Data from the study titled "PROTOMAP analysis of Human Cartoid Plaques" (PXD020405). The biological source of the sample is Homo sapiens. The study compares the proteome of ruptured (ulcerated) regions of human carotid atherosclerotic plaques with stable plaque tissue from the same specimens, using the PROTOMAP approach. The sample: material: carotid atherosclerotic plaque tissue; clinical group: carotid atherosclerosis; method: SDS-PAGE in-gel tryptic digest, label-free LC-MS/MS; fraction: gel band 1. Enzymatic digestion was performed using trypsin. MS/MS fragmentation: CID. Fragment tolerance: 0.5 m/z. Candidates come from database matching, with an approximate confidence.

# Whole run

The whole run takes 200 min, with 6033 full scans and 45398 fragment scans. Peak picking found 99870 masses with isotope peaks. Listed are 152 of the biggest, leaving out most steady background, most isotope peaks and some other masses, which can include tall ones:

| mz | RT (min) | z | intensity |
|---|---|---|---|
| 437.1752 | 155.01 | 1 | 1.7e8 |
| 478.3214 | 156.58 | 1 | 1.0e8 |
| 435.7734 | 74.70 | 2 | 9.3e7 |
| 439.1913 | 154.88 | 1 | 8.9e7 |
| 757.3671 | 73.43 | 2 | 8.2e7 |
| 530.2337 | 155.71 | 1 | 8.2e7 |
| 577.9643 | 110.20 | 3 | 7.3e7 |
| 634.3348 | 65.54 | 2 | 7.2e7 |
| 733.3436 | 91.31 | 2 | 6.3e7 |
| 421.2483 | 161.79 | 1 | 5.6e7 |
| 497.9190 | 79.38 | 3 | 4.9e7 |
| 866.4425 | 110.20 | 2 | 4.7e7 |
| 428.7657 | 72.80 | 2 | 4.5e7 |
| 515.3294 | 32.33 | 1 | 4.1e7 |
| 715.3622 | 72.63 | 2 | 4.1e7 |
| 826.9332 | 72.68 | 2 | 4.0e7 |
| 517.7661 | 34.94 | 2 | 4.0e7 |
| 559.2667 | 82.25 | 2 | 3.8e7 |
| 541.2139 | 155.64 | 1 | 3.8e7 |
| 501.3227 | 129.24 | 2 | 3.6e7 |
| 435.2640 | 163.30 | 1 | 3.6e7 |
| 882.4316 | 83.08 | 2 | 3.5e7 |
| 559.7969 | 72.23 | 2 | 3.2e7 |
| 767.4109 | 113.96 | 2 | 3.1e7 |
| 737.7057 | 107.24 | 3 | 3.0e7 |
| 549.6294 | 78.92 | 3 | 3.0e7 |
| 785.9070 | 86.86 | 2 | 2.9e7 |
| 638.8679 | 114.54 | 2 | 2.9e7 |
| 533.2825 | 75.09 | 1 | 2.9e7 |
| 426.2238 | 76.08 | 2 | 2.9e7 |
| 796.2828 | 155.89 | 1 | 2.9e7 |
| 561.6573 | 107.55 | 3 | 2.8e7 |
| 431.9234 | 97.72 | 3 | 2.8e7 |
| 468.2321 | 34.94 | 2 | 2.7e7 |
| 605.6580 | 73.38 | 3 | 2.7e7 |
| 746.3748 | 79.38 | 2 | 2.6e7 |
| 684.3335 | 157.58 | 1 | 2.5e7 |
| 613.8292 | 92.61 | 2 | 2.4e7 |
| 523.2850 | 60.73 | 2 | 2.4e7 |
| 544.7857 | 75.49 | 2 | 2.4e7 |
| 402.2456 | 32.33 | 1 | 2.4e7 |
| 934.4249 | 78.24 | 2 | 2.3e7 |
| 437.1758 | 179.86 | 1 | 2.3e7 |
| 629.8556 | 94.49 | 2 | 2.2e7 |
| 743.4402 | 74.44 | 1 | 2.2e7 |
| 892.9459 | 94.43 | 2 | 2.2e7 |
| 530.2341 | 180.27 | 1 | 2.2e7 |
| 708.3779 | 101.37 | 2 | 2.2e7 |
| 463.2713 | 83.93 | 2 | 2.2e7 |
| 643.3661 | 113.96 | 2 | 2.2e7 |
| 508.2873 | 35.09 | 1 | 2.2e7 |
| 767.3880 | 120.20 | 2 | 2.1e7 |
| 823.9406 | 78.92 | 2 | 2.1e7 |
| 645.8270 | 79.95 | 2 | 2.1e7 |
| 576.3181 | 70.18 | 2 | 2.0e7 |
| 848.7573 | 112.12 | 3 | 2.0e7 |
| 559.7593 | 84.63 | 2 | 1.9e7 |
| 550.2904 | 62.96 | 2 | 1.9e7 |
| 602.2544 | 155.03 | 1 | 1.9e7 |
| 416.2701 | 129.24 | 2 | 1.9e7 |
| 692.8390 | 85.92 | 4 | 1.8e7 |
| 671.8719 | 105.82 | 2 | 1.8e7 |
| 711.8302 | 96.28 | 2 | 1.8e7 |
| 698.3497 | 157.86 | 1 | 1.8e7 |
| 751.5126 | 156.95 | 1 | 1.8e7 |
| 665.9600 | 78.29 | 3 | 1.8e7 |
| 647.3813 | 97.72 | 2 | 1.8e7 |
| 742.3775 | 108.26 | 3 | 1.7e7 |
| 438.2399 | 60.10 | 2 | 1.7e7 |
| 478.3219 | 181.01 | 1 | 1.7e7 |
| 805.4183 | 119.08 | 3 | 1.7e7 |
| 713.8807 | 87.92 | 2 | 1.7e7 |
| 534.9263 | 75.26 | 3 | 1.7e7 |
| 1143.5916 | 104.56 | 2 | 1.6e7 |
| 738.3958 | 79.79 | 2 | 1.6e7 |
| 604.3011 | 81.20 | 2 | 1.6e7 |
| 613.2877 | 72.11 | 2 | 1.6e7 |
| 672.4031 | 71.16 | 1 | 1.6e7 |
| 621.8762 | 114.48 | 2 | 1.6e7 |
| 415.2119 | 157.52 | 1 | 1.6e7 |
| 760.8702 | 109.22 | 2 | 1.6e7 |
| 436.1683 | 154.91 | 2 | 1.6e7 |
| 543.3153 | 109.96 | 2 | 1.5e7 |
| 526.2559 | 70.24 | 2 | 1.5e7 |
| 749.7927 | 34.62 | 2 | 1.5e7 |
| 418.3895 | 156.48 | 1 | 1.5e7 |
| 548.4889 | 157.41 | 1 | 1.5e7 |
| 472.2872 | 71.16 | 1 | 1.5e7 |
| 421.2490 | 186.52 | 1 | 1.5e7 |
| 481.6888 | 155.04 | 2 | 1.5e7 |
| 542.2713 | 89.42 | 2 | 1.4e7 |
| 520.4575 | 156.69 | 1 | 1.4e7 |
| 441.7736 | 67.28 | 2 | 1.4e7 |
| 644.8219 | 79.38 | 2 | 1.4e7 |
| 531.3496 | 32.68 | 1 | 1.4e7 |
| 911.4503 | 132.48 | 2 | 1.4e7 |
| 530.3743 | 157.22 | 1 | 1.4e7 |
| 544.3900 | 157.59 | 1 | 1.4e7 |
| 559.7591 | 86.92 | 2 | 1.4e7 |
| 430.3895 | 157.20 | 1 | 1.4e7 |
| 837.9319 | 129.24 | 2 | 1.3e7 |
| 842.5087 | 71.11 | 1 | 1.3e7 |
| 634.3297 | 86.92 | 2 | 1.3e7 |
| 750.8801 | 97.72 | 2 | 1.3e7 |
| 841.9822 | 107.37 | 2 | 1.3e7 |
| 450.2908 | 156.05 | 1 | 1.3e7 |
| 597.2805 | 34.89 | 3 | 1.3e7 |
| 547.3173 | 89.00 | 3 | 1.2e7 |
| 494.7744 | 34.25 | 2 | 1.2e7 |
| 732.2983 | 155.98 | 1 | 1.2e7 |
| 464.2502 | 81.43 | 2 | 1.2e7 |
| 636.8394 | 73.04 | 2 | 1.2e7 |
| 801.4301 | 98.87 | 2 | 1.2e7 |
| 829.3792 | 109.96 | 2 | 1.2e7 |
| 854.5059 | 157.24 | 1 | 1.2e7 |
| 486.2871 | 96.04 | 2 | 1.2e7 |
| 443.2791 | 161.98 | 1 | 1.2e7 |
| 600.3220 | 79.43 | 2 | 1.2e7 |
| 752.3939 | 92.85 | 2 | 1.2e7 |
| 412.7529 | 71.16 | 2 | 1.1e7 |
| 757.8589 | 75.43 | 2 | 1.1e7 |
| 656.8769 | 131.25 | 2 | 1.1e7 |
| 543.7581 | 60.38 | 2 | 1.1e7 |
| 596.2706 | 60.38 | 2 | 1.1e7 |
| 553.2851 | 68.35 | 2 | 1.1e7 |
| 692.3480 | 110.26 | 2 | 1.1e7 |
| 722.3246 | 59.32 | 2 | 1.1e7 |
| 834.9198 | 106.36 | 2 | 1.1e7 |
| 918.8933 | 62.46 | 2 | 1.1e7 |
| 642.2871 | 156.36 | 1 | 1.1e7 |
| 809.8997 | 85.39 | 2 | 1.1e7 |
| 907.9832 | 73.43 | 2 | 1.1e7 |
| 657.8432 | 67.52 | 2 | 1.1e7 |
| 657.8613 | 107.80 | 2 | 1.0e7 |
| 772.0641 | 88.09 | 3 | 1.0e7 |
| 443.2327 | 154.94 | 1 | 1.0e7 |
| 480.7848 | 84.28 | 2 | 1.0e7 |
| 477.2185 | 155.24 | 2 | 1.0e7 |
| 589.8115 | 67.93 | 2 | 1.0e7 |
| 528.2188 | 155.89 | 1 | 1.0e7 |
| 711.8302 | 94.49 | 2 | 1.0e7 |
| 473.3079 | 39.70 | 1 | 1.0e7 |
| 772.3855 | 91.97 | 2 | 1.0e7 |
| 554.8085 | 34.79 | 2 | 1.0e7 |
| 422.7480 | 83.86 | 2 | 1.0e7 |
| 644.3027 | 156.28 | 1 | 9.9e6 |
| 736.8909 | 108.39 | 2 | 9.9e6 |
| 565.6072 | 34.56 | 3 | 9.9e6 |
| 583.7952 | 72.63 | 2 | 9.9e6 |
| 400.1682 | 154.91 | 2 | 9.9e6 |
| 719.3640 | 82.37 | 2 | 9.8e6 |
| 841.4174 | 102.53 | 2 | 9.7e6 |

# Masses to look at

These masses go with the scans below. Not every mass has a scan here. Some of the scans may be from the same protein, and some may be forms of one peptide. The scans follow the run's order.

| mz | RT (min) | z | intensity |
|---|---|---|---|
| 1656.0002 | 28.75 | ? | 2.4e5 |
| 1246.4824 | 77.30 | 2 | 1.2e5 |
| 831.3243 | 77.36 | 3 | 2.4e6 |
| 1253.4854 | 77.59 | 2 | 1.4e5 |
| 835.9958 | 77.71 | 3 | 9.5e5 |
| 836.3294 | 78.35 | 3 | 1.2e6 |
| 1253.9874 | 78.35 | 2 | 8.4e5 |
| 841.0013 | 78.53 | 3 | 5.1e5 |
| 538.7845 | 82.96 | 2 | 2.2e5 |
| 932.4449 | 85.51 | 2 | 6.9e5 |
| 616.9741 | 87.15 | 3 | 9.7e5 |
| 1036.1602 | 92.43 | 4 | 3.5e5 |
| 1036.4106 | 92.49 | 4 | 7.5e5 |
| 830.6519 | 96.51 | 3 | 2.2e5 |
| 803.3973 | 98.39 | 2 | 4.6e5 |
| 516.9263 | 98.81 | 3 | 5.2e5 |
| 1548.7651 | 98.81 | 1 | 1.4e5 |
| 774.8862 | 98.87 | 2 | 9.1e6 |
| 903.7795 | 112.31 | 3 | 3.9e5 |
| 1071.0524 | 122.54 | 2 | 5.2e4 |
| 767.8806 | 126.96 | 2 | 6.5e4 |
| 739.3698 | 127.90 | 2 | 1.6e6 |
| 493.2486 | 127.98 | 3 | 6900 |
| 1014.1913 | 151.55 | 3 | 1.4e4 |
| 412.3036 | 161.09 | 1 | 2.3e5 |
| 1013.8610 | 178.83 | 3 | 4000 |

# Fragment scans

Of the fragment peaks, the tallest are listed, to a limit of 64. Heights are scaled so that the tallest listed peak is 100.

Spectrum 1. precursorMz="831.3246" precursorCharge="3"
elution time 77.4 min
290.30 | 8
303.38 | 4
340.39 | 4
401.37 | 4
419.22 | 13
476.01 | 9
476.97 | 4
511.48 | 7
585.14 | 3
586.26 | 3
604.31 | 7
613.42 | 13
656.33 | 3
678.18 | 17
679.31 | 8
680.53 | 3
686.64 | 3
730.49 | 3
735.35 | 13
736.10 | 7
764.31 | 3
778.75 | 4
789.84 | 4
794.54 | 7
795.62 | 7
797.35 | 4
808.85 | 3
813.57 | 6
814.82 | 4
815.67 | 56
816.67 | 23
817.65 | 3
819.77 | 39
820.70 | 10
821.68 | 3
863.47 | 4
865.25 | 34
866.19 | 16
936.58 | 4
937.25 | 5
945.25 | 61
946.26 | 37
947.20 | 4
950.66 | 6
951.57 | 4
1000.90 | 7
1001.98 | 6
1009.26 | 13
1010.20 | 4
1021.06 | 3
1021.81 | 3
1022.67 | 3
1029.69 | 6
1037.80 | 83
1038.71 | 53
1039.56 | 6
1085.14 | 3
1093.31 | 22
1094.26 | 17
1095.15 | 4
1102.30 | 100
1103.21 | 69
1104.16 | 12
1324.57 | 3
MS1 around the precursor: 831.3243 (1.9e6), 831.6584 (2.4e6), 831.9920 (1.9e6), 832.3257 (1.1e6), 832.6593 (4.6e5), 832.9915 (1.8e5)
Identified fragments: 303.38: y2, 340.39: y5++, 794.54: y6, 950.66: y8, 613.42: y11++, 678.18: y12++, 815.67: y14++, 865.25: y15++, 945.25: y16++, 1009.26: y17++, 1037.80: y18++, 1102.30: y19++, 290.30: b2, 419.22: b3, 604.31: b5, 764.31: b6, 863.47: b7, 1324.57: b11, 586.26: b5-H2O, 476.01: b4 or y8++, 735.35: y13++ or y19+++, 1093.31: y19-H2O++ or y19-NH3++, 951.57: y8 isotope
Possible peptides: {"C[+57.0215]EEGQC[+57.0215]VC[+57.0215]DEGFAGVDC[+57.0215]SEKR": 0.99}
Source protein: Tenascin (TNC, P24821)

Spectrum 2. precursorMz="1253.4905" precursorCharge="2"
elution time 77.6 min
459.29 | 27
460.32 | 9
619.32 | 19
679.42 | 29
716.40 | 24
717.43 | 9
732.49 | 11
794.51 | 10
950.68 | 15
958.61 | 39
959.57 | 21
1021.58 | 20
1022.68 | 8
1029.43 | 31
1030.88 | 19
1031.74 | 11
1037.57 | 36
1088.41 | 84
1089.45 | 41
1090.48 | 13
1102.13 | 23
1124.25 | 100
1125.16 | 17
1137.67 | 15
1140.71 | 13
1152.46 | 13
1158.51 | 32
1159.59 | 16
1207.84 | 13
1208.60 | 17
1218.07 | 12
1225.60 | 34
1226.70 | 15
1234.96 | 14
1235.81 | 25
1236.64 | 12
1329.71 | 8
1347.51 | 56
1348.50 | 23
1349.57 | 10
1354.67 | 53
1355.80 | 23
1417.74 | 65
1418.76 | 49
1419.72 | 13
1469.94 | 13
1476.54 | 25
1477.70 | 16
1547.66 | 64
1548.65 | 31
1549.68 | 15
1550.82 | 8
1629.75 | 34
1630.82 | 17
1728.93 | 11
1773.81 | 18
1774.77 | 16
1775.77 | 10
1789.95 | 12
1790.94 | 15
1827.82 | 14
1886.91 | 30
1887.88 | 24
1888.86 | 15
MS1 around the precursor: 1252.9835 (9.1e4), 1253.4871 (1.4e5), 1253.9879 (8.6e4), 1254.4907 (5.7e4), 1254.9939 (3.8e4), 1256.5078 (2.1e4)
Identified fragments: 679.42: y5, 794.51: y6, 1021.58: y9, 1225.60: y11, 1354.67: y12, 1629.75: y14, 1728.93: y15, 1888.86: y16, 1102.13: y19++, 1152.46: b9, 1827.82: b16, 1208.60: y11-NH3, 1037.57: y18++ or b8, 1022.68: y9 isotope, 1226.70: y11 isotope, 1355.80: y12 isotope, 1630.82: y14 isotope
Possible peptides: {"C[+57.0215]E[+14.0157]EGQC[+57.0215]VC[+57.0215]DEGFAGVDC[+57.0215]SEKR": 0.75, "C[+57.0215]EE[+14.0157]GQC[+57.0215]VC[+57.0215]DEGFAGVDC[+57.0215]SEKR": 0.15}
Source protein: Tenascin (TNC, P24821)

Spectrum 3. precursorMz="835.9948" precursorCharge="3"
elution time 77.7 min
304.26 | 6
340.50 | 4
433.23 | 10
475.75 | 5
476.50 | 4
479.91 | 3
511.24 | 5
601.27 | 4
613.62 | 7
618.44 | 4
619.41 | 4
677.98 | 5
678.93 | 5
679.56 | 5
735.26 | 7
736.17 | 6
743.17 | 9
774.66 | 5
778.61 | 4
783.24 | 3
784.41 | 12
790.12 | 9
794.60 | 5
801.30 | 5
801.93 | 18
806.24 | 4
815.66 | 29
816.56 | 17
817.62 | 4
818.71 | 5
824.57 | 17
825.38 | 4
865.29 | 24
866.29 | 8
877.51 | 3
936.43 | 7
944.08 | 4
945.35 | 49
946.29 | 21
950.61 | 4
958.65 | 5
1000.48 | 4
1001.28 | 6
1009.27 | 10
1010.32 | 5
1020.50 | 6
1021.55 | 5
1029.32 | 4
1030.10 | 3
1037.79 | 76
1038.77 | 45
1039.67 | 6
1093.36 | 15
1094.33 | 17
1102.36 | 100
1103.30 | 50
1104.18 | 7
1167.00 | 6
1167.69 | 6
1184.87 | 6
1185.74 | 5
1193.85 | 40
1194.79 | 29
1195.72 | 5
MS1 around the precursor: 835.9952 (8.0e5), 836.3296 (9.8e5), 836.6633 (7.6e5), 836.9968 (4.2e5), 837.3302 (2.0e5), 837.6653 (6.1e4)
Compared with scan 1, the neutral mass is about 14.01 Da heavier. Shared peaks include scan 1's y8, y12++, y14++, y15++ and y16++. Shifted by that mass: that scan's b2 to 304.26, b3 to 433.23, b7 to 877.51.
Identified fragments: 950.61: y8, 677.98: y12++, 815.66: y14++, 865.29: y15++, 945.35: y16++, 304.26: b2, 433.23: b3, 877.51: b7, 743.17: b12++, 601.27: b5-NH3, 1009.27: y17++ or a8, 1037.79: b18++ or y18++, 1102.36: b19++ or y19++
Possible peptides: {"C[+57.0215]E[+14.0157]EGQC[+57.0215]VC[+57.0215]DEGFAGVDC[+57.0215]SEKR": 0.80, "C[+57.0215]EE[+14.0157]GQC[+57.0215]VC[+57.0215]DEGFAGVDC[+57.0215]SEKR": 0.10}
Source protein: Tenascin (TNC, P24821)

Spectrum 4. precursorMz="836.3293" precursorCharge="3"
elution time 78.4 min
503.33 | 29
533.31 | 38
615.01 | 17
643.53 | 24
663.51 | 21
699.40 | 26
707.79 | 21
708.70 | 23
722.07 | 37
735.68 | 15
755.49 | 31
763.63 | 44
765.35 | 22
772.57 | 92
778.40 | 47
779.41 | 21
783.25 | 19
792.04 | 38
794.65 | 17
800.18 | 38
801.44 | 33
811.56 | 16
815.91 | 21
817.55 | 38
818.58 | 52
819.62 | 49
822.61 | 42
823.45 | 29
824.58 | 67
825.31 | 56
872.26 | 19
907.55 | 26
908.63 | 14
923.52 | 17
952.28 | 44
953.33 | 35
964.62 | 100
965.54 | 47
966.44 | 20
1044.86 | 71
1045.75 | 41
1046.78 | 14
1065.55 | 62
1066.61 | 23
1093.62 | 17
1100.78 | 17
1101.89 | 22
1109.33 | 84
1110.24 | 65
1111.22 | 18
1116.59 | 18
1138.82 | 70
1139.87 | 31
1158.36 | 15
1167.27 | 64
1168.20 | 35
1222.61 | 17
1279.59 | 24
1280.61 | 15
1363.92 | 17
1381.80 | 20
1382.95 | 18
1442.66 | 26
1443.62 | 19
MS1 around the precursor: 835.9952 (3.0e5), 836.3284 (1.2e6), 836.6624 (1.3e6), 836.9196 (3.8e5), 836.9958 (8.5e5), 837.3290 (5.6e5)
Identified fragments: 503.33: y4, 663.51: y5, 778.40: y6, 907.55: y7, 964.62: y8, 1065.55: y9, 533.31: y9++, 615.01: y10++, 643.53: y11++, 707.79: y12++, 765.35: y13++, 818.58: b7, 1093.62: b9, 1222.61: b10, 1279.59: b11, 1442.66: b12, 722.07: b12++, 772.57: b13++, 1167.27: b20++, 763.63: b13-H2O++, 792.04: b14-H2O++, 779.41: y6 isotope, 908.63: y7 isotope, 965.54: y8 isotope, 1066.61: y9 isotope, 1280.61: b11 isotope, 1443.62: b12 isotope
Possible peptides: {"C[+57.0215]VNGQC[+57.0215]VC[+57.0215]DEGYTGEDC[+57.0215]SQLR": 0.99}
Source protein: Tenascin (TNC, P24821)

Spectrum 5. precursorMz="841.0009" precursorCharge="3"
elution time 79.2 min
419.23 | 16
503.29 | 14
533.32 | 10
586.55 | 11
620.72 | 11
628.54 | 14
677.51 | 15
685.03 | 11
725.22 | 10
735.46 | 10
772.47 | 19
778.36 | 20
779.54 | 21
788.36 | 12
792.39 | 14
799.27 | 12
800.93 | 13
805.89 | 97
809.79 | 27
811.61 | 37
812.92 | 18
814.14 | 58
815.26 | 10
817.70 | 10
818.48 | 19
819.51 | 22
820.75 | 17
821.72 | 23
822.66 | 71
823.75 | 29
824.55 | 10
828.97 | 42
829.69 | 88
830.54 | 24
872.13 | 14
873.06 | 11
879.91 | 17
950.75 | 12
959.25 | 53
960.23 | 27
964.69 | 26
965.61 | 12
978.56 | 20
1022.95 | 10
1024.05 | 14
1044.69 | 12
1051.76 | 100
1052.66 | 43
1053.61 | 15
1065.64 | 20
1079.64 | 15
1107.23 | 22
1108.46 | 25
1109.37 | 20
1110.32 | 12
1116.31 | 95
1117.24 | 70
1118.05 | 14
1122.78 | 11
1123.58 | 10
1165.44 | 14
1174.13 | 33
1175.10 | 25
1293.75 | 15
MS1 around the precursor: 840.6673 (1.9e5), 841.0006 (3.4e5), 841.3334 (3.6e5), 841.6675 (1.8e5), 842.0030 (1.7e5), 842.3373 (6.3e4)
Identified fragments: -
Possible peptides: unknown

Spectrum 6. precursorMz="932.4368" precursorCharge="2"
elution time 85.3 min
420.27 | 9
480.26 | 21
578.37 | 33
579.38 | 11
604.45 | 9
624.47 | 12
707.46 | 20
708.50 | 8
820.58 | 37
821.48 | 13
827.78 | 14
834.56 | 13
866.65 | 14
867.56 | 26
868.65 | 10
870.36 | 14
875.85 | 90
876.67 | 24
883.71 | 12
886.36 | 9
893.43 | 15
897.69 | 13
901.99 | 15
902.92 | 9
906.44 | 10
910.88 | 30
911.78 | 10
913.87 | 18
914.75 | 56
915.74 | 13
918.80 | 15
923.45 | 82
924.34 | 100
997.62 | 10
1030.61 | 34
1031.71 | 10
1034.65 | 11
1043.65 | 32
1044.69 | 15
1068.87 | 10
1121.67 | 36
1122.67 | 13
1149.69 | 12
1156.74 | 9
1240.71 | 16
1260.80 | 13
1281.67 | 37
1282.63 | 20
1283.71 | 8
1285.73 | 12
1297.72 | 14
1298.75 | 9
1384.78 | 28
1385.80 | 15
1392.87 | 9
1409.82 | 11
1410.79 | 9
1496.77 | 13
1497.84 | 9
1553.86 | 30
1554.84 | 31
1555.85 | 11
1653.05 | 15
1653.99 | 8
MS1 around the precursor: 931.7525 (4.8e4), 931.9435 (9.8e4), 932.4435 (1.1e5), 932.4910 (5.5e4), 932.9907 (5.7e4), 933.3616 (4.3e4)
Identified fragments: 420.27: y4, 578.37: y6, 707.46: y7, 820.58: y8, 1034.65: y10, 1121.67: y11, 1281.67: y12, 827.78: y16++, 875.85: y17++, 923.45: p-H2O++, 579.38: y6 isotope, 708.50: y7 isotope, 821.48: y8 isotope, 1122.67: y11 isotope, 1282.63: y12 isotope
Possible peptides: {"LPVGSQ[+0.9840]C[+57.0215]SVDLESASGEK": 0.65, "LPVGSQC[+57.0215]SVDLESASGEK picked at isotope +1": 0.30}
Source protein: Tenascin (TNC, P24821)

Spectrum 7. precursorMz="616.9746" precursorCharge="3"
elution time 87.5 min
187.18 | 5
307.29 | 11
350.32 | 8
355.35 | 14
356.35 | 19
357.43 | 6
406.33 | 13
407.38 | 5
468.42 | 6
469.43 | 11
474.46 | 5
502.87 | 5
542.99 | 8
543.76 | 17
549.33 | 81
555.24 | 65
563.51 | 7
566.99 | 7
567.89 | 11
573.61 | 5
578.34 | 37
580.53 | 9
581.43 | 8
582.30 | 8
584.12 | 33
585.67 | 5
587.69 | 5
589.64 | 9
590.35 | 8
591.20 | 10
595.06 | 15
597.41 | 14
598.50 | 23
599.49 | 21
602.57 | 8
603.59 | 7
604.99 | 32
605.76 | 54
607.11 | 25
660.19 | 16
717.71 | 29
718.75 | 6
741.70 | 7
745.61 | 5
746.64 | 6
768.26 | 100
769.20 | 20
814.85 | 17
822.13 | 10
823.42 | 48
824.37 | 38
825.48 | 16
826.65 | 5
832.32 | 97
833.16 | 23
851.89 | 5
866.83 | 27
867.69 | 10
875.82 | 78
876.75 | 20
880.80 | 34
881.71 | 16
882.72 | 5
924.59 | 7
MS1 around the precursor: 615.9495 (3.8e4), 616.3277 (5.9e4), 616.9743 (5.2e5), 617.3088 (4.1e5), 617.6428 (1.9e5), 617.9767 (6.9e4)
Identified fragments: 502.87: y8++, 660.19: y11++, 717.71: y12++, 768.26: y13++, 832.32: y14++, 555.24: y14+++, 875.82: y15++, 584.12: y15+++, 595.06: b11++, 823.42: b14++, 851.89: b15++
Possible peptides: {"VSQTDNSITLEWRN[+0.9840]GK": 0.90, "VSQTDN[+0.9840]SITLEWRNGK": 0.05}
Source protein: Tenascin (TNC, P24821)

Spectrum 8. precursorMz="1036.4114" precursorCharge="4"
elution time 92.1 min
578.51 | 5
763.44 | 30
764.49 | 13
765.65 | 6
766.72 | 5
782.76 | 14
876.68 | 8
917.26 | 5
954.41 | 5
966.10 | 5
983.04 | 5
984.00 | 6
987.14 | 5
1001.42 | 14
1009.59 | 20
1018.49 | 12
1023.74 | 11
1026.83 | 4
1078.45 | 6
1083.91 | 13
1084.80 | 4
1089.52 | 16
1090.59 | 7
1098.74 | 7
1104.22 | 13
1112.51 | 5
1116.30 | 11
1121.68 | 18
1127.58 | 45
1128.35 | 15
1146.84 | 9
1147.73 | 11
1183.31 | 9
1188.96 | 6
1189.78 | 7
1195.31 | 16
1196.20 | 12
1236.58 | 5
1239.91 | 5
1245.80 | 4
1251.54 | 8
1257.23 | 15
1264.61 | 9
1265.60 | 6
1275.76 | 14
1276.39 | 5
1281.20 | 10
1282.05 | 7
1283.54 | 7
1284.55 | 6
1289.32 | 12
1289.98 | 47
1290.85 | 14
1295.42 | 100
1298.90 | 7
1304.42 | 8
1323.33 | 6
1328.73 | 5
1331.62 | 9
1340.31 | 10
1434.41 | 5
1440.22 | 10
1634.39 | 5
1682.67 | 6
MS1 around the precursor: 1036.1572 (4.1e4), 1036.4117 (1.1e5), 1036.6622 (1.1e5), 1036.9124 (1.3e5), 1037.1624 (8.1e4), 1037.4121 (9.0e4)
Identified fragments: 763.44: y7, 876.68: y8, 1264.61: y11, 1146.84: y20++, 1340.31: y24++, 1127.58: b29+++, 1112.51: b9-H2O, 782.76: b13++ or y14++, 1289.98: b22++ or y23++, 764.49: y7 isotope, 1265.60: y11 isotope
Possible peptides: {"C[+57.0215]VDGQC[+57.0215]IC[+57.0215]HEGFTGLDC[+57.0215]GQHSC[+57.0215]PSDC[+57.0215]NNLGQC[+57.0215]VSGR picked at isotope +1": 0.80}
Source protein: Tenascin (TNC, P24821), if the peptide is right

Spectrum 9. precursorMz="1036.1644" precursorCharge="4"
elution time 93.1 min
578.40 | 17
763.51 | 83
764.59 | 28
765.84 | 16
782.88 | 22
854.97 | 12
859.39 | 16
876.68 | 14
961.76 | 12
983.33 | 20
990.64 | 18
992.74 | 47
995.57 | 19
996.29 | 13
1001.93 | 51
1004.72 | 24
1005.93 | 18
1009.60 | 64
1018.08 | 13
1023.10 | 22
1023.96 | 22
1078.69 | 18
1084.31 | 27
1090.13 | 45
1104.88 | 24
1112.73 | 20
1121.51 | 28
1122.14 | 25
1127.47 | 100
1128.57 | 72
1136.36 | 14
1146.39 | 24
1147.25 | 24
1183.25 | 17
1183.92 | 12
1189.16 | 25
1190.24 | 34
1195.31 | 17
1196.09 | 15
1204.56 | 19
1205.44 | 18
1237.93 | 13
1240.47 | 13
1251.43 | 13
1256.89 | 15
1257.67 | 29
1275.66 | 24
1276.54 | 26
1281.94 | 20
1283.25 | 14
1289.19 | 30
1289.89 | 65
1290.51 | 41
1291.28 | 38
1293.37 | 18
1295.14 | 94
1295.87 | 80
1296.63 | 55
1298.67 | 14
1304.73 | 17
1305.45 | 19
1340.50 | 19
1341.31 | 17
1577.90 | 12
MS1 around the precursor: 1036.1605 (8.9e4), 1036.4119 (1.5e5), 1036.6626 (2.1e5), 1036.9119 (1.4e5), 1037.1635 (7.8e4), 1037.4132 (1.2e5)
Identified fragments: 578.40: y5, 763.51: y7, 876.68: y8, 990.64: y9, 1147.25: y20++, 1204.56: y21++, 1340.50: y24++, 1295.14: y34+++, 1127.47: b29+++, 1289.89: b22++ or y23++, 764.59: y7 isotope
Possible peptides: {"C[+57.0215]VDGQC[+57.0215]IC[+57.0215]HEGFTGLDC[+57.0215]GQHSC[+57.0215]PSDC[+57.0215]NNLGQC[+57.0215]VSGR": 0.90}
Source protein: Tenascin (TNC, P24821)

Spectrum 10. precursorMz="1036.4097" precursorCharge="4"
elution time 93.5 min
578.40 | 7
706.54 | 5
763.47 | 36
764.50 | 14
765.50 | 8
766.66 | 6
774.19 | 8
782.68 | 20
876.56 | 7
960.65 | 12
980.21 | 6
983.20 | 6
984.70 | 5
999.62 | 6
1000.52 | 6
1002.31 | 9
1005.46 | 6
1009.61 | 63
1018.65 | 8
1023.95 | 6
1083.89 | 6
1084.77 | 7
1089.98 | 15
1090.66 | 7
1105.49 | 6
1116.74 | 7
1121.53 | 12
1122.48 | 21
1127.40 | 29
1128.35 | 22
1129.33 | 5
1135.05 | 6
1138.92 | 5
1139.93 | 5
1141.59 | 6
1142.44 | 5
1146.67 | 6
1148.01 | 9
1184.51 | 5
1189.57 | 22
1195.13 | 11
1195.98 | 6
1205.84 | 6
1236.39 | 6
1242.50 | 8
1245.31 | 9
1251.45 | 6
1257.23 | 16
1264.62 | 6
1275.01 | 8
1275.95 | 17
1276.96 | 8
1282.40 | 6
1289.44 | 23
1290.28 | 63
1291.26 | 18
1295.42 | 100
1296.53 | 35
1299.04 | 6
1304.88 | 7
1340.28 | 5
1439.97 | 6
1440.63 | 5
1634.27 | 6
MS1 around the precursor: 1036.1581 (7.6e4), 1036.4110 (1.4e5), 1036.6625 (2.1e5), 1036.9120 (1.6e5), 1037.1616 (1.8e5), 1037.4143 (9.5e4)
Identified fragments: 578.40: y5, 763.47: y7, 876.56: y8, 1264.62: y11, 1289.44: y23++, 1340.28: y24++, 1195.13: y31+++, 1290.28: b22++, 1127.40: b29+++, 782.68: y14++ or b13++, 1242.50: b10-NH3 or b32+++, 764.50: y7 isotope
Possible peptides: {"C[+57.0215]VDGQC[+57.0215]IC[+57.0215]HEGFTGLDC[+57.0215]GQHSC[+57.0215]PSDC[+57.0215]NNLGQC[+57.0215]VSGR picked at isotope +1": 0.65, "C[+57.0215]VDGQ[+0.9840]C[+57.0215]IC[+57.0215]HEGFTGLDC[+57.0215]GQHSC[+57.0215]PSDC[+57.0215]NNLGQC[+57.0215]VSGR": 0.10, "C[+57.0215]VDGQC[+57.0215]IC[+57.0215]HEGFTGLDC[+57.0215]GQHSC[+57.0215]PSDC[+57.0215]N[+0.9840]NLGQC[+57.0215]VSGR": 0.05}
Source protein: Tenascin (TNC, P24821), if the peptide is right

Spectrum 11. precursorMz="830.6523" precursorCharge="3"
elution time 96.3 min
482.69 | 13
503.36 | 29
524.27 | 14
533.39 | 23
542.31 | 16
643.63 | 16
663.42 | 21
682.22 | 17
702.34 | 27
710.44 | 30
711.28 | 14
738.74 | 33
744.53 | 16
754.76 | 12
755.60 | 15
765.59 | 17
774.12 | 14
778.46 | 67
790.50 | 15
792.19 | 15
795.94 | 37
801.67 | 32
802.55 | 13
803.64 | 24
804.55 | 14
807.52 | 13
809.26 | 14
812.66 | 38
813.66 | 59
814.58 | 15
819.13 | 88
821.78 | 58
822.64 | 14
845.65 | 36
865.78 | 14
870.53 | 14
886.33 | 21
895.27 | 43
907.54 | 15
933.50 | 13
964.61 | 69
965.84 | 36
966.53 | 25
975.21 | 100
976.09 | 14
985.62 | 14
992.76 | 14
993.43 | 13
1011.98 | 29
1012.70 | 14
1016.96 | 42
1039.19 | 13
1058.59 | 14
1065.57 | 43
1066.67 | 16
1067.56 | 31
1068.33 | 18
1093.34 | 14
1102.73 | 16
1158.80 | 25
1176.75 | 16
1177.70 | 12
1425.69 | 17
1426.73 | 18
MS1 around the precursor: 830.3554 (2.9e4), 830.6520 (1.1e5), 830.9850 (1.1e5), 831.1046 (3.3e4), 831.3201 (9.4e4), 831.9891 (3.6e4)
Compared with scan 4, this peptide measures about 17.03 Da lighter. Shared peaks include that scan's y5, y6, y7, y8, y9, y9++, y11++ and y13++. Shifted by that mass, divided by the ion's charge: that scan's b12 to 1425.69, b20++ to 1158.80.
Identified fragments: 503.36: y4, 663.42: y5, 778.46: y6, 907.54: y7, 964.61: y8, 1065.57: y9, 533.39: y9++, 643.63: y11++, 765.59: y13++, 845.65: y14++, 895.27: y15++, 975.21: y16++, 1039.19: y17++, 1067.56: y18++, 542.31: b5, 702.34: b6, 1425.69: b12, 1158.80: b20++, 524.27: b5-H2O, 985.62: b17-H2O++, 1066.67: y9 isotope, 1426.73: b12 isotope
Possible peptides: {"C[+57.0215]VN[-17.0265]GQC[+57.0215]VC[+57.0215]DEGYTGEDC[+57.0215]SQLR": 0.65, "C[+57.0215]VNGQ[-17.0265]C[+57.0215]VC[+57.0215]DEGYTGEDC[+57.0215]SQLR": 0.05}
Source protein: Tenascin (TNC, P24821), if the peptide is right

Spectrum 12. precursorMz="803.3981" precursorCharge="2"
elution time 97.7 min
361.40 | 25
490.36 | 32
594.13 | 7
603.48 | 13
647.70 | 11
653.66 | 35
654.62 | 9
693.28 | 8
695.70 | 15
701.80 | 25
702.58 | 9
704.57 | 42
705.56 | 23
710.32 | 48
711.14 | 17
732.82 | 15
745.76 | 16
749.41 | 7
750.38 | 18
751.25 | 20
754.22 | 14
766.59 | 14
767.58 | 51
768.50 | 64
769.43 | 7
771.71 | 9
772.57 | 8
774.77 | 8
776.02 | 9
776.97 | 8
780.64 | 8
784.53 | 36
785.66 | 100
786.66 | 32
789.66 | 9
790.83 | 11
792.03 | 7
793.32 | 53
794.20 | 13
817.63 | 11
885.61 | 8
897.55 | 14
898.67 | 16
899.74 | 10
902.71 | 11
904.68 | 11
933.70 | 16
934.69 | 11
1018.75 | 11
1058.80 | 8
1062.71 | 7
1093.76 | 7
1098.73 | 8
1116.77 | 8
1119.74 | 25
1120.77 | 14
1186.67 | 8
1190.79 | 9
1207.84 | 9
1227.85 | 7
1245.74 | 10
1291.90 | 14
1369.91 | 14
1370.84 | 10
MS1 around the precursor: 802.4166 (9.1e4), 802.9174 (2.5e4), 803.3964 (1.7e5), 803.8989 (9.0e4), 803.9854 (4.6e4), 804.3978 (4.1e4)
Identified fragments: 361.40: y2, 490.36: y3, 603.48: y4, 704.57: y5, 817.63: y6, 904.68: y7, 1018.75: y8, 1190.79: y9, 1291.90: y10, 710.32: y11++, 754.22: y12++, 789.66: b7, 902.71: b8, 1116.77: b10, 1245.74: b11, 885.61: b8-NH3, 1098.73: b10-H2O, 1227.85: b11-H2O, 705.56: y5 isotope
Possible peptides: {"VSQTD[+57.0215]NSITLEWR": 0.90}
Source protein: Tenascin (TNC, P24821)

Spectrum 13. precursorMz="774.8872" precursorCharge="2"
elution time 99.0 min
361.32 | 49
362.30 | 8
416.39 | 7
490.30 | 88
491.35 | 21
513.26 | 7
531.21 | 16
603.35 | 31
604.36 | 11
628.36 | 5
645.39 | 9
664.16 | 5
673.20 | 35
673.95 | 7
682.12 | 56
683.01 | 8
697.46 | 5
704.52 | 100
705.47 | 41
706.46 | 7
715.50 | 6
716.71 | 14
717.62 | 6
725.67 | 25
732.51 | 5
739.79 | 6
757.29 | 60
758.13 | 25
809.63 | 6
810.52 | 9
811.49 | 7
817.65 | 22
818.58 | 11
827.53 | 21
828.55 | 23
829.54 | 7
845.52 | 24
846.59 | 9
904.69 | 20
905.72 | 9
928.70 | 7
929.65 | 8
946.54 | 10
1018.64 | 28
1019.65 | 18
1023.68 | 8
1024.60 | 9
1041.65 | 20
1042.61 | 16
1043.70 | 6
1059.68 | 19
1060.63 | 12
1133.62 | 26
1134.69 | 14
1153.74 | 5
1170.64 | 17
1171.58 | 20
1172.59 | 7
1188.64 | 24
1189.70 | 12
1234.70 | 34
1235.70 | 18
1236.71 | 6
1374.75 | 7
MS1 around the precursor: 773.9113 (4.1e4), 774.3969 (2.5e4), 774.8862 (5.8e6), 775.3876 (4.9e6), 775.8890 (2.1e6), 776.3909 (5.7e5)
Compared with scan 12, the neutral mass is about 57.02 Da lighter. Recurring here: that scan's y2, y3, y4, y5, y6, y7 and y8. Moved by the same mass: that scan's b7 to 732.51, b8 to 845.52, b10 to 1059.68, b11 to 1188.64, y9 to 1133.62.
Identified fragments: 361.32: y2, 490.30: y3, 603.35: y4, 704.52: y5, 817.65: y6, 904.69: y7, 1018.64: y8, 1133.62: y9, 1234.70: y10, 682.12: y11++, 725.67: y12++, 416.39: b4, 531.21: b5, 645.39: b6, 732.51: b7, 845.52: b8, 946.54: b9, 1059.68: b10, 1188.64: b11, 1374.75: b12, 513.26: b5-H2O, 628.36: b6-NH3, 715.50: b7-NH3, 827.53: b8-H2O, 828.55: b8-NH3, 1041.65: b10-H2O, 1170.64: b11-H2O, 1171.58: b11-NH3, 362.30: y2 isotope, 491.35: y3 isotope, 604.36: y4 isotope, 705.47: y5 isotope, 818.58: y6 isotope, 829.54: b8-NH3 isotope, 846.59: b8 isotope, 905.72: y7 isotope, 1019.65: y8 isotope, 1060.63: b10 isotope, 1134.69: y9 isotope, 1172.59: b11-NH3 isotope, 1189.70: b11 isotope, 1235.70: y10 isotope
Possible peptides: {"VSQTDNSITLEWR": 0.99}
Source protein: Tenascin (TNC, P24821)

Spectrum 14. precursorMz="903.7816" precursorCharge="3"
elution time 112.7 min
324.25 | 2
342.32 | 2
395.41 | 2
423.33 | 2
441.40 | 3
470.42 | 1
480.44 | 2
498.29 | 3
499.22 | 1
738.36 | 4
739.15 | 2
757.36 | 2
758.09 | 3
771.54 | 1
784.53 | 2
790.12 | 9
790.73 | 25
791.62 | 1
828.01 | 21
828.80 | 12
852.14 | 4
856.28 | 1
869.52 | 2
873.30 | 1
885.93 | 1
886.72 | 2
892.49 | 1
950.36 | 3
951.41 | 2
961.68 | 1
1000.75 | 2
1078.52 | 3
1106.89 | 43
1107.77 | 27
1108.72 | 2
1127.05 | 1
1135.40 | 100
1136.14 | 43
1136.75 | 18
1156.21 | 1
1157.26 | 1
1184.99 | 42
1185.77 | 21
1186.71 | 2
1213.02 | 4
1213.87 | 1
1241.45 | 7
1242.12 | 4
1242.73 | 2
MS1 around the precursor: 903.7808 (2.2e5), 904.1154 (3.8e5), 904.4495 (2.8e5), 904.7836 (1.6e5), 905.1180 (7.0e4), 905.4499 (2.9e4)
Identified fragments: 950.36: y17++, 1000.75: y18++, 1106.89: y20++, 738.36: y20+++, 1135.40: y21++, 1184.99: y22++, 790.12: y22+++, 1241.45: y23++, 828.01: y23+++, 342.32: b3, 441.40: b4, 498.29: b5, 324.25: b3-H2O, 423.33: b4-H2O, 499.22: b5 isotope
Possible peptides: {"EVIVGPDTTSYSLADLSPSTH[+57.0215]YTAK": 0.20, "EVIVGPDTTSYSLAD[+57.0215]LSPSTHYTAK": 0.15}
Source protein: Tenascin (TNC, P24821), if the peptide is right

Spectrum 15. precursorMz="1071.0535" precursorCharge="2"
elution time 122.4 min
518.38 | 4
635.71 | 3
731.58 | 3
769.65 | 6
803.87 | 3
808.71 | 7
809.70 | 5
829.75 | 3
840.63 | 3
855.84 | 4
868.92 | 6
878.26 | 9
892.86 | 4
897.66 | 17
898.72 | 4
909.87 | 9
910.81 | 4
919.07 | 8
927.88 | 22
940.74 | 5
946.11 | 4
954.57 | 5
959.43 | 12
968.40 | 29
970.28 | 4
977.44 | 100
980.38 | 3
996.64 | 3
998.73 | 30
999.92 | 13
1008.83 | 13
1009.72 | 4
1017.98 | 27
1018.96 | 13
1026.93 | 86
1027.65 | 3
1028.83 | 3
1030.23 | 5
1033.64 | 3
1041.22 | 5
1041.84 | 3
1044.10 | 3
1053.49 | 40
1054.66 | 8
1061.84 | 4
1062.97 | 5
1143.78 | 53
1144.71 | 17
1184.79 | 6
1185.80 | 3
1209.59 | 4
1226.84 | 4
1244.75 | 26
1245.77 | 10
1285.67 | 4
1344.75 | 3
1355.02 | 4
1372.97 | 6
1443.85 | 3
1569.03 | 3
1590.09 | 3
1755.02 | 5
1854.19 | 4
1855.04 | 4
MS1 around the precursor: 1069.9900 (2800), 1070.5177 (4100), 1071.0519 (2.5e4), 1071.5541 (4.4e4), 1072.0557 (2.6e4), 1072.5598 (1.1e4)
Identified fragments: 897.66: y9, 998.73: y10, 1184.79: y12, 1372.97: y14, 1443.85: y15, 769.65: b8, 1143.78: b12, 1244.75: b13, 1569.03: b16, 1755.02: b18, 1854.19: b19, 996.64: b11-H2O, 1226.84: b13-H2O, 898.72: y9 isotope, 999.92: y10 isotope, 1144.71: b12 isotope, 1185.80: y12 isotope, 1245.77: b13 isotope, 1855.04: b19 isotope
Possible peptides: {"TPVLSAEASTGETPNLGEVVVA": 0.90}
Source protein: Tenascin (TNC, P24821)

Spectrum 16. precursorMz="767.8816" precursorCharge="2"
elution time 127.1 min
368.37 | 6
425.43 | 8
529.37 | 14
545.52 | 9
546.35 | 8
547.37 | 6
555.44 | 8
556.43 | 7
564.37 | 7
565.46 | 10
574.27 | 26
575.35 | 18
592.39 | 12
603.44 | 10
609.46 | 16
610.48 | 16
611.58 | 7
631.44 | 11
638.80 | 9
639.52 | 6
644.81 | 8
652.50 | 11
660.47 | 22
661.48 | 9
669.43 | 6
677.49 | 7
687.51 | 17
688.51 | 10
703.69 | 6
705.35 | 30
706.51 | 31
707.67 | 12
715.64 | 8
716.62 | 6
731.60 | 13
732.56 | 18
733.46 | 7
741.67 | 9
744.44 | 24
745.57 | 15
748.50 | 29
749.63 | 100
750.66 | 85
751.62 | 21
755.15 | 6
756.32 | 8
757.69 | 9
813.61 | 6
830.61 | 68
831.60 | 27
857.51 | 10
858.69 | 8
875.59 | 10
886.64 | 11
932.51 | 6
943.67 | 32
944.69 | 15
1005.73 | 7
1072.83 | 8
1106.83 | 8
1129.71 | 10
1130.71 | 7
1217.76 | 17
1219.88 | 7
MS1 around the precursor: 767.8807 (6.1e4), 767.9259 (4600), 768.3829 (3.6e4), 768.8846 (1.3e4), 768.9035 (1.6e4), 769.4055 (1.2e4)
Identified fragments: -
Possible peptides: unassigned

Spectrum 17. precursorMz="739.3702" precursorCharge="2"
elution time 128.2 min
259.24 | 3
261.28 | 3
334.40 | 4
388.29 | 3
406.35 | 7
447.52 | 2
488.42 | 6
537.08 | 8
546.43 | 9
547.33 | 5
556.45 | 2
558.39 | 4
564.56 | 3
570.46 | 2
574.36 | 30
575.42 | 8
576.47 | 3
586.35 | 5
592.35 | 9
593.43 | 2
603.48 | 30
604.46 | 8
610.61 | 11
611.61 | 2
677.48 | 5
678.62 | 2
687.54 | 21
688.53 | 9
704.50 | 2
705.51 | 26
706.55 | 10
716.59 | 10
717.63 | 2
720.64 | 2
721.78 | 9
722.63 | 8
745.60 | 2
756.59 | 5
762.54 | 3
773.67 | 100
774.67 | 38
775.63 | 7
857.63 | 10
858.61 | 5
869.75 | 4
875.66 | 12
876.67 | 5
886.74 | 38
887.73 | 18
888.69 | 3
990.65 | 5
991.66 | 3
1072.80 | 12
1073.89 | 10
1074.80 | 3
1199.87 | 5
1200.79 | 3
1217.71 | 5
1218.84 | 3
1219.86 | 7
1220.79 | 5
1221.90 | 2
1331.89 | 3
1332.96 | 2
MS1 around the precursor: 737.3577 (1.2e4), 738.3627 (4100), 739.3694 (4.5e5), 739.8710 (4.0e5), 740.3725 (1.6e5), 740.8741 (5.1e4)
Identified fragments: 261.28: y2, 488.42: y4, 603.48: y5, 716.59: y6, 773.67: y7, 886.74: y8, 1072.80: y9, 537.08: y9++, 1219.86: y10, 610.61: y10++, 259.24: b2, 406.35: b3, 592.35: b4, 705.51: b5, 762.54: b6, 875.66: b7, 990.65: b8, 1217.71: b10, 756.59: y7-NH3, 869.75: y8-NH3, 388.29: b3-H2O, 574.36: b4-H2O, 687.54: b5-H2O, 857.63: b7-H2O, 1199.87: b10-H2O, 564.56: a4, 677.48: a5, 593.43: b4 isotope, 604.46: y5 isotope, 688.53: b5-H2O isotope, 706.55: b5 isotope, 717.63: y6 isotope, 774.67: y7 isotope, 876.67: b7 isotope, 887.73: y8 isotope, 991.66: b8 isotope, 1073.89: y9 isotope, 1218.84: b10 isotope, 1220.79: y10 isotope
Possible peptides: {"EEFWLGLDNLNK": 0.99}
Source protein: Tenascin (TNC, P24821)

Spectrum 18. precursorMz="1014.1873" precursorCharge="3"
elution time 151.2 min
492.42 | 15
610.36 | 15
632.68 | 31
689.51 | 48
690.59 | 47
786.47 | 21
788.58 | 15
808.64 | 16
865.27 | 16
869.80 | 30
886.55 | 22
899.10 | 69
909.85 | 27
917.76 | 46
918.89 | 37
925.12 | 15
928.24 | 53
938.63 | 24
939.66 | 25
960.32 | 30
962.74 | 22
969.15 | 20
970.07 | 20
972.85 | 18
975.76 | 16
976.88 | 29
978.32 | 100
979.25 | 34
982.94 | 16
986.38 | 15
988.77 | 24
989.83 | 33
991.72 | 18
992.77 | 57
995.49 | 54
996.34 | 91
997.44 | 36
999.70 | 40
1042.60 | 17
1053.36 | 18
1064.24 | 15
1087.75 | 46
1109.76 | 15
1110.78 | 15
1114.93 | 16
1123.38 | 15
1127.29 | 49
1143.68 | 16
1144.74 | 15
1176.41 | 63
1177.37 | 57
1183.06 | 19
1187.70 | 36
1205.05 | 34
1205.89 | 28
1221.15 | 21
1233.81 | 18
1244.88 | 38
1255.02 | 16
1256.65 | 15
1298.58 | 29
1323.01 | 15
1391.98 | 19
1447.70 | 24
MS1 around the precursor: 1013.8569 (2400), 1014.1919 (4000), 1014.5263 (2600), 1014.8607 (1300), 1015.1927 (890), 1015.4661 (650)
Identified fragments: 632.68: y5, 689.51: y6, 788.58: y7, 917.76: y8, 988.77: y9, 1087.75: y10, 899.10: y17++, 1143.68: b12, 1244.88: b13, 928.24: b19++, 1127.29: b23++, 1298.58: b26++, 939.66: b10-H2O, 869.80: b18-H2O++
Possible peptides: {"TPVLSAEASTGETPN[+0.9840]LGEVVVAEVGWDALK": 0.75}
Source protein: Tenascin (TNC, P24821), if the peptide is right

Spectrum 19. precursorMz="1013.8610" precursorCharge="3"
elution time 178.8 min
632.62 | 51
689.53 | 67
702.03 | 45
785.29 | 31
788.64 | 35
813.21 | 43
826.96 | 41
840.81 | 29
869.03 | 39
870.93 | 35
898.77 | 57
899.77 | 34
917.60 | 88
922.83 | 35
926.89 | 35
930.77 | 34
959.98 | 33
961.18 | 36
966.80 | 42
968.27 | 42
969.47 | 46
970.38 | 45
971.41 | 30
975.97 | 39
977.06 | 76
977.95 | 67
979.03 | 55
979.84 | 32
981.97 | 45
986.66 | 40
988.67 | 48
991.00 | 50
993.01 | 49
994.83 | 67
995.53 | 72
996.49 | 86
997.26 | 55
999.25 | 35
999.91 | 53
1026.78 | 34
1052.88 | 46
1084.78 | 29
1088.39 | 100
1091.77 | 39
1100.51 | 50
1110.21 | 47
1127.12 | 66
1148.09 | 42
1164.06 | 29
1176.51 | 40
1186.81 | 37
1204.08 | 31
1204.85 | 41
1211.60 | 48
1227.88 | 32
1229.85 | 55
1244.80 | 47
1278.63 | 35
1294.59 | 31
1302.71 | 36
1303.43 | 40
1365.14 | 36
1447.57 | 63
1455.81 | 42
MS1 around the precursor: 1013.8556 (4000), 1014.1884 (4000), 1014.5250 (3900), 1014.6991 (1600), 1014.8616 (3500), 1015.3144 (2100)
Identified fragments: 632.62: y5, 689.53: y6, 788.64: y7, 917.60: y8, 988.67: y9, 1186.81: y11, 898.77: y17++, 1244.80: b13, 1455.81: b15, 785.29: b16++, 977.06: b20++, 1026.78: b21++, 1176.51: b24++, 1204.85: b25++, 1447.57: b29++
Possible peptides: {"TPVLSAEASTGETPNLGEVVVAEVGWDALK": 0.90}
Source protein: Tenascin (TNC, P24821)

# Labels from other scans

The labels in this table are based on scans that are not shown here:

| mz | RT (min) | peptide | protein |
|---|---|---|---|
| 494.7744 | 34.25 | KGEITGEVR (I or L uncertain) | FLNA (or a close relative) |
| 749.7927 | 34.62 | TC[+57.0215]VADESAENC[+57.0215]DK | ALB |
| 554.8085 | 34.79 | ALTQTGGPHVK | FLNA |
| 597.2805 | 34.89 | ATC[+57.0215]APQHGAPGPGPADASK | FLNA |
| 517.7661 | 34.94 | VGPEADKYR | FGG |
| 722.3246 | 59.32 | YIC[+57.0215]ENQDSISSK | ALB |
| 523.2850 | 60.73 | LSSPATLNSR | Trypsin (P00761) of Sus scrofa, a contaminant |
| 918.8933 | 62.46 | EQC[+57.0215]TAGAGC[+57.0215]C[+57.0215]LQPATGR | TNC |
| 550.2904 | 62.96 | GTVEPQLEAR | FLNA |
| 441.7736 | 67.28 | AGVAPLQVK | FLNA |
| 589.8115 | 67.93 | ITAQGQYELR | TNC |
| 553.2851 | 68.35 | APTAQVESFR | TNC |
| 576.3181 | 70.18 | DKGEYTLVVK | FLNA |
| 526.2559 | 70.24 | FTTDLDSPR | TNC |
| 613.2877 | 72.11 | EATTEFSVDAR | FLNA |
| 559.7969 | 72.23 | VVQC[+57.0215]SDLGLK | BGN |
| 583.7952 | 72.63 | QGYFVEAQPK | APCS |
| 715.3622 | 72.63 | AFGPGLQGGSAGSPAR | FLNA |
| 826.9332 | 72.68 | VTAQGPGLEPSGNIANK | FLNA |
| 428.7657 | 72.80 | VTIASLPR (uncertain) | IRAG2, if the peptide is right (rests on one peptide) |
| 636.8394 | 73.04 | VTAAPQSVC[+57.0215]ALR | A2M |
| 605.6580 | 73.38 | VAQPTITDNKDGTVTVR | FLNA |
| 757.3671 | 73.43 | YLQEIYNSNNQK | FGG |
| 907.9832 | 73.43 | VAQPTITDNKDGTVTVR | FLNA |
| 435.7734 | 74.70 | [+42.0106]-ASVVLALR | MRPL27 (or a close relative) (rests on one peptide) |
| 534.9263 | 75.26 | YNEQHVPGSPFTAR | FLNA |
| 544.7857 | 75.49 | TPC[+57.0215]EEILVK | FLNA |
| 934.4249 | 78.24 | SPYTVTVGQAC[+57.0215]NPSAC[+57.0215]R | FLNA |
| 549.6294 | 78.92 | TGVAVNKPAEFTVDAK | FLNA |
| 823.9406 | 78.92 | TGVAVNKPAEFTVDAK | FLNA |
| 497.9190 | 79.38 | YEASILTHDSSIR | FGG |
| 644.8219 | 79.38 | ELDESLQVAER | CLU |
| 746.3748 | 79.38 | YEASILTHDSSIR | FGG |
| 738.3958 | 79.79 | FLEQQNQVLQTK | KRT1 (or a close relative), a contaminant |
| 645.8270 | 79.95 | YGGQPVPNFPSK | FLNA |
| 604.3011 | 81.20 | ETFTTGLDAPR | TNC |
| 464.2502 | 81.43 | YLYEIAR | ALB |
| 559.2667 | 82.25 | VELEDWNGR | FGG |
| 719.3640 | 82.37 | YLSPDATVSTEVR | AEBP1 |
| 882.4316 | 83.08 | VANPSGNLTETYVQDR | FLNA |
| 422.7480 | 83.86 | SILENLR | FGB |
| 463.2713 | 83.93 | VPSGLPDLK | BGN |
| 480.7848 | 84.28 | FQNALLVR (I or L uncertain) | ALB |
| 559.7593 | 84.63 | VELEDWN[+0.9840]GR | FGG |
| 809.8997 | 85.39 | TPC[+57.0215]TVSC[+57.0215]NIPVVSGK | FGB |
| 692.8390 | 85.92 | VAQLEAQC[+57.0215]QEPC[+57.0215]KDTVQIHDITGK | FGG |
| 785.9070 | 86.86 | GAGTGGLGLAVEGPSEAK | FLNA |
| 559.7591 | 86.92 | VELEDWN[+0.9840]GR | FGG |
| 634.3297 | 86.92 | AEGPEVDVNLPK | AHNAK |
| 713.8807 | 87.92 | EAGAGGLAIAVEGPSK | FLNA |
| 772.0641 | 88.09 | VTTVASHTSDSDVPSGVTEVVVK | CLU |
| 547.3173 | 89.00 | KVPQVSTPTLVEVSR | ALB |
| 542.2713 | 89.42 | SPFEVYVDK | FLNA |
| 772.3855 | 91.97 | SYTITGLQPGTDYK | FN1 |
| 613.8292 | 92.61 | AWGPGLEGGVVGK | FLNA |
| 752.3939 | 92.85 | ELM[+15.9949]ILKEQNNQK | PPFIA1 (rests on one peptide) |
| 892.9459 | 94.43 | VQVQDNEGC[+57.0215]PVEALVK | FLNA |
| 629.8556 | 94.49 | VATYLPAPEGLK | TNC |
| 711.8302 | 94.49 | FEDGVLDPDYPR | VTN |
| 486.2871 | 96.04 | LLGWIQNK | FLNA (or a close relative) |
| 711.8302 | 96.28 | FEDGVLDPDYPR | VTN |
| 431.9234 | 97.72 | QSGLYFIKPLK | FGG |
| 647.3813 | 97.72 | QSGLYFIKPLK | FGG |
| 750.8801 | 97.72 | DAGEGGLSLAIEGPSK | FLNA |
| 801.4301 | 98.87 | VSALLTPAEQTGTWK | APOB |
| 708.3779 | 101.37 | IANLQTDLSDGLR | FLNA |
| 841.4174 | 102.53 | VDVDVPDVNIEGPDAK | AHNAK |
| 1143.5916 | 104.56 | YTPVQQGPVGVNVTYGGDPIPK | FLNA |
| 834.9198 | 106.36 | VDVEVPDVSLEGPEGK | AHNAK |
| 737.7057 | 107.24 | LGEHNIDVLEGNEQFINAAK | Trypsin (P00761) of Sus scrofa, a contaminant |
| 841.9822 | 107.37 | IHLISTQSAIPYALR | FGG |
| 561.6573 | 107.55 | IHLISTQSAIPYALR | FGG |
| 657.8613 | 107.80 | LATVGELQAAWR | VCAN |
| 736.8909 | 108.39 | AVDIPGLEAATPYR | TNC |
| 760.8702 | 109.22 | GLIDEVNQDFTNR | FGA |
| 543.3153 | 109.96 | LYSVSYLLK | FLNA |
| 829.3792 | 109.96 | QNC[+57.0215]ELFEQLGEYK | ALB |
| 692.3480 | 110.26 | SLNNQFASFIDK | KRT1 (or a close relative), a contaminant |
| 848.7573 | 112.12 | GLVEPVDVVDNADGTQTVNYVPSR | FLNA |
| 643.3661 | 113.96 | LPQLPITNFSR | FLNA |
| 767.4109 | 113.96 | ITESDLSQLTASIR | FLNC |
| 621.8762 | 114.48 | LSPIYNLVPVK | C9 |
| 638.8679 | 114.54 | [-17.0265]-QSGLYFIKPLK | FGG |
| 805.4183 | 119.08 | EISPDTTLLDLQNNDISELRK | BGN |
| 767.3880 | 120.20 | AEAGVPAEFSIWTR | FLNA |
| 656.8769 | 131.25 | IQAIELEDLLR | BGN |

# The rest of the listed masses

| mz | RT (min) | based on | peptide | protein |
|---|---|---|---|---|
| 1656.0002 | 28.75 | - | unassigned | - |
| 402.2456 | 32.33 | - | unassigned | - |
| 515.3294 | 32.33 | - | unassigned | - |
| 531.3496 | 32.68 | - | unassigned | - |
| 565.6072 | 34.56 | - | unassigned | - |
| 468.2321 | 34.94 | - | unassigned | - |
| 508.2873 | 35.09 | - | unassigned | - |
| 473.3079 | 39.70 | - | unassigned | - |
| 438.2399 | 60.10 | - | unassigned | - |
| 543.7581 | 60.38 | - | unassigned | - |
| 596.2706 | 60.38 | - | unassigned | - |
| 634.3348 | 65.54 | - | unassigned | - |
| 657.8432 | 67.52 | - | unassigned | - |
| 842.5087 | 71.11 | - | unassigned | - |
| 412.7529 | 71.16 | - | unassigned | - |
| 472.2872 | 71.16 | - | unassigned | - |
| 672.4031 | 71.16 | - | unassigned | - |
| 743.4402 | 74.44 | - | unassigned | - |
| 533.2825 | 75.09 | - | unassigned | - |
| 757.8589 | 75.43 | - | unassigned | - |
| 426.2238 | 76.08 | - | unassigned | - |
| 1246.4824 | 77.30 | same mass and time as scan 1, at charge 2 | C[+57.0215]EEGQC[+57.0215]VC[+57.0215]DEGFAGVDC[+57.0215]SEKR | TNC |
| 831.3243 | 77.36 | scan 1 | C[+57.0215]EEGQC[+57.0215]VC[+57.0215]DEGFAGVDC[+57.0215]SEKR | TNC |
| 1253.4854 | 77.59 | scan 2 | C[+57.0215]E[+14.0157]EGQC[+57.0215]VC[+57.0215]DEGFAGVDC[+57.0215]SEKR (site uncertain) | TNC |
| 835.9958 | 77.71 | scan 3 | C[+57.0215]E[+14.0157]EGQC[+57.0215]VC[+57.0215]DEGFAGVDC[+57.0215]SEKR (site uncertain) | TNC |
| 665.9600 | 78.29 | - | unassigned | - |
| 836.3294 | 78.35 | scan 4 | C[+57.0215]VNGQC[+57.0215]VC[+57.0215]DEGYTGEDC[+57.0215]SQLR | TNC |
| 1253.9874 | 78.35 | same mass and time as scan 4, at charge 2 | C[+57.0215]VNGQC[+57.0215]VC[+57.0215]DEGYTGEDC[+57.0215]SQLR | TNC |
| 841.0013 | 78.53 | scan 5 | unassigned | - |
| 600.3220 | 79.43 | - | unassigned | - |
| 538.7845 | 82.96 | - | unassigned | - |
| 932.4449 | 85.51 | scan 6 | LPVGSQ[+0.9840]C[+57.0215]SVDLESASGEK (uncertain) | TNC |
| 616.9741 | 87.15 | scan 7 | VSQTDNSITLEWRN[+0.9840]GK (site uncertain) | TNC |
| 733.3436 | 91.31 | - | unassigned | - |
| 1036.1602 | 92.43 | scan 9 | C[+57.0215]VDGQC[+57.0215]IC[+57.0215]HEGFTGLDC[+57.0215]GQHSC[+57.0215]PSDC[+57.0215]NNLGQC[+57.0215]VSGR | TNC |
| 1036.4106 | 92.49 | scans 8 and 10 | C[+57.0215]VDGQC[+57.0215]IC[+57.0215]HEGFTGLDC[+57.0215]GQHSC[+57.0215]PSDC[+57.0215]NNLGQC[+57.0215]VSGR picked at isotope +1 (uncertain) | TNC, if the peptide is right |
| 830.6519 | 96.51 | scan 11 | C[+57.0215]VN[-17.0265]GQC[+57.0215]VC[+57.0215]DEGYTGEDC[+57.0215]SQLR (uncertain) | TNC, if the peptide is right |
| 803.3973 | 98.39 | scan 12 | VSQTD[+57.0215]NSITLEWR | TNC |
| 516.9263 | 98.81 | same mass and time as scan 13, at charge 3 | VSQTDNSITLEWR | TNC |
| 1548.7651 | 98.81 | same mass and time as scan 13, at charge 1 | VSQTDNSITLEWR | TNC |
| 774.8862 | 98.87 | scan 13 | VSQTDNSITLEWR | TNC |
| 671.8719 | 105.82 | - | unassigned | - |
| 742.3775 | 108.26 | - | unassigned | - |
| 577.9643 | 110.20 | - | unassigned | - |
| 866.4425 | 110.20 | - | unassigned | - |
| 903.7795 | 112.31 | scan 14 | EVIVGPDTTSYSLADLSPSTH[+57.0215]YTAK (only a guess) | TNC, if the peptide is right |
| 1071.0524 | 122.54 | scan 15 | TPVLSAEASTGETPNLGEVVVA | TNC |
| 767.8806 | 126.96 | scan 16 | unassigned | - |
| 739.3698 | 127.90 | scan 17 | EEFWLGLDNLNK | TNC |
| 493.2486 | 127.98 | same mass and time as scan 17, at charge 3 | EEFWLGLDNLNK | TNC |
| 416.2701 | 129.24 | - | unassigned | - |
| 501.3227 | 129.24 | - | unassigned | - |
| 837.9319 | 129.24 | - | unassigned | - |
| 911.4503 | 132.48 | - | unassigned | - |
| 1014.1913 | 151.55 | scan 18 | TPVLSAEASTGETPN[+0.9840]LGEVVVAEVGWDALK (uncertain) | TNC, if the peptide is right |
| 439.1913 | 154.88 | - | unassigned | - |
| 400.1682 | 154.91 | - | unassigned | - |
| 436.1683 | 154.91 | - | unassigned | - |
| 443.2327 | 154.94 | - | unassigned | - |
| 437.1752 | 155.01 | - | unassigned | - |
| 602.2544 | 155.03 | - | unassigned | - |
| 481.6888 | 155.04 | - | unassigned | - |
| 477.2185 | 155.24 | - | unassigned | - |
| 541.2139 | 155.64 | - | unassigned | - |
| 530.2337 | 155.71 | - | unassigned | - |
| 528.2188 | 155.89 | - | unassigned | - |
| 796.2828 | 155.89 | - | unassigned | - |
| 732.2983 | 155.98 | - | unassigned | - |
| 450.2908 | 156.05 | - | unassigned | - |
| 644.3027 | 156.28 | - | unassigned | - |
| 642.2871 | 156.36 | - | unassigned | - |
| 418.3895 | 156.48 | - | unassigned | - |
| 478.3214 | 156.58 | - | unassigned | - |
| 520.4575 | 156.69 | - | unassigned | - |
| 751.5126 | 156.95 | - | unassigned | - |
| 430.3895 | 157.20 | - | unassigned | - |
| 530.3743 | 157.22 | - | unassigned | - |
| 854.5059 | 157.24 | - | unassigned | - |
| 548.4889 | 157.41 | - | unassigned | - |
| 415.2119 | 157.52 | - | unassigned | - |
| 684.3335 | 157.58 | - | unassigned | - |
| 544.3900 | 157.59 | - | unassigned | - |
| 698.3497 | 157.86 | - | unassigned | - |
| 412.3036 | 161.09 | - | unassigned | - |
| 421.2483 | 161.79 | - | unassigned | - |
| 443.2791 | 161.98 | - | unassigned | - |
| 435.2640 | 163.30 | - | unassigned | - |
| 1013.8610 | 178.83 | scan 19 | TPVLSAEASTGETPNLGEVVVAEVGWDALK | TNC |
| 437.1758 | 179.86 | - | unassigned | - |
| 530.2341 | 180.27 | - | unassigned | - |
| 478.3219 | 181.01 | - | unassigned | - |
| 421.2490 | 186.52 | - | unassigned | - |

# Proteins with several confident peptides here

- Scans 1, 2, 3, 4, 6, 7, 9, 12, 13, 15, 17 and 19: 9 peptides of Tenascin (TNC, P24821). These scans cover residues 58-75, 356-376, 418-438, 573-608, 902-917, 1153-1182 and 2052-2063 of its 2201 residues. Scans 8, 10, 11, 14 and 18 may belong here too.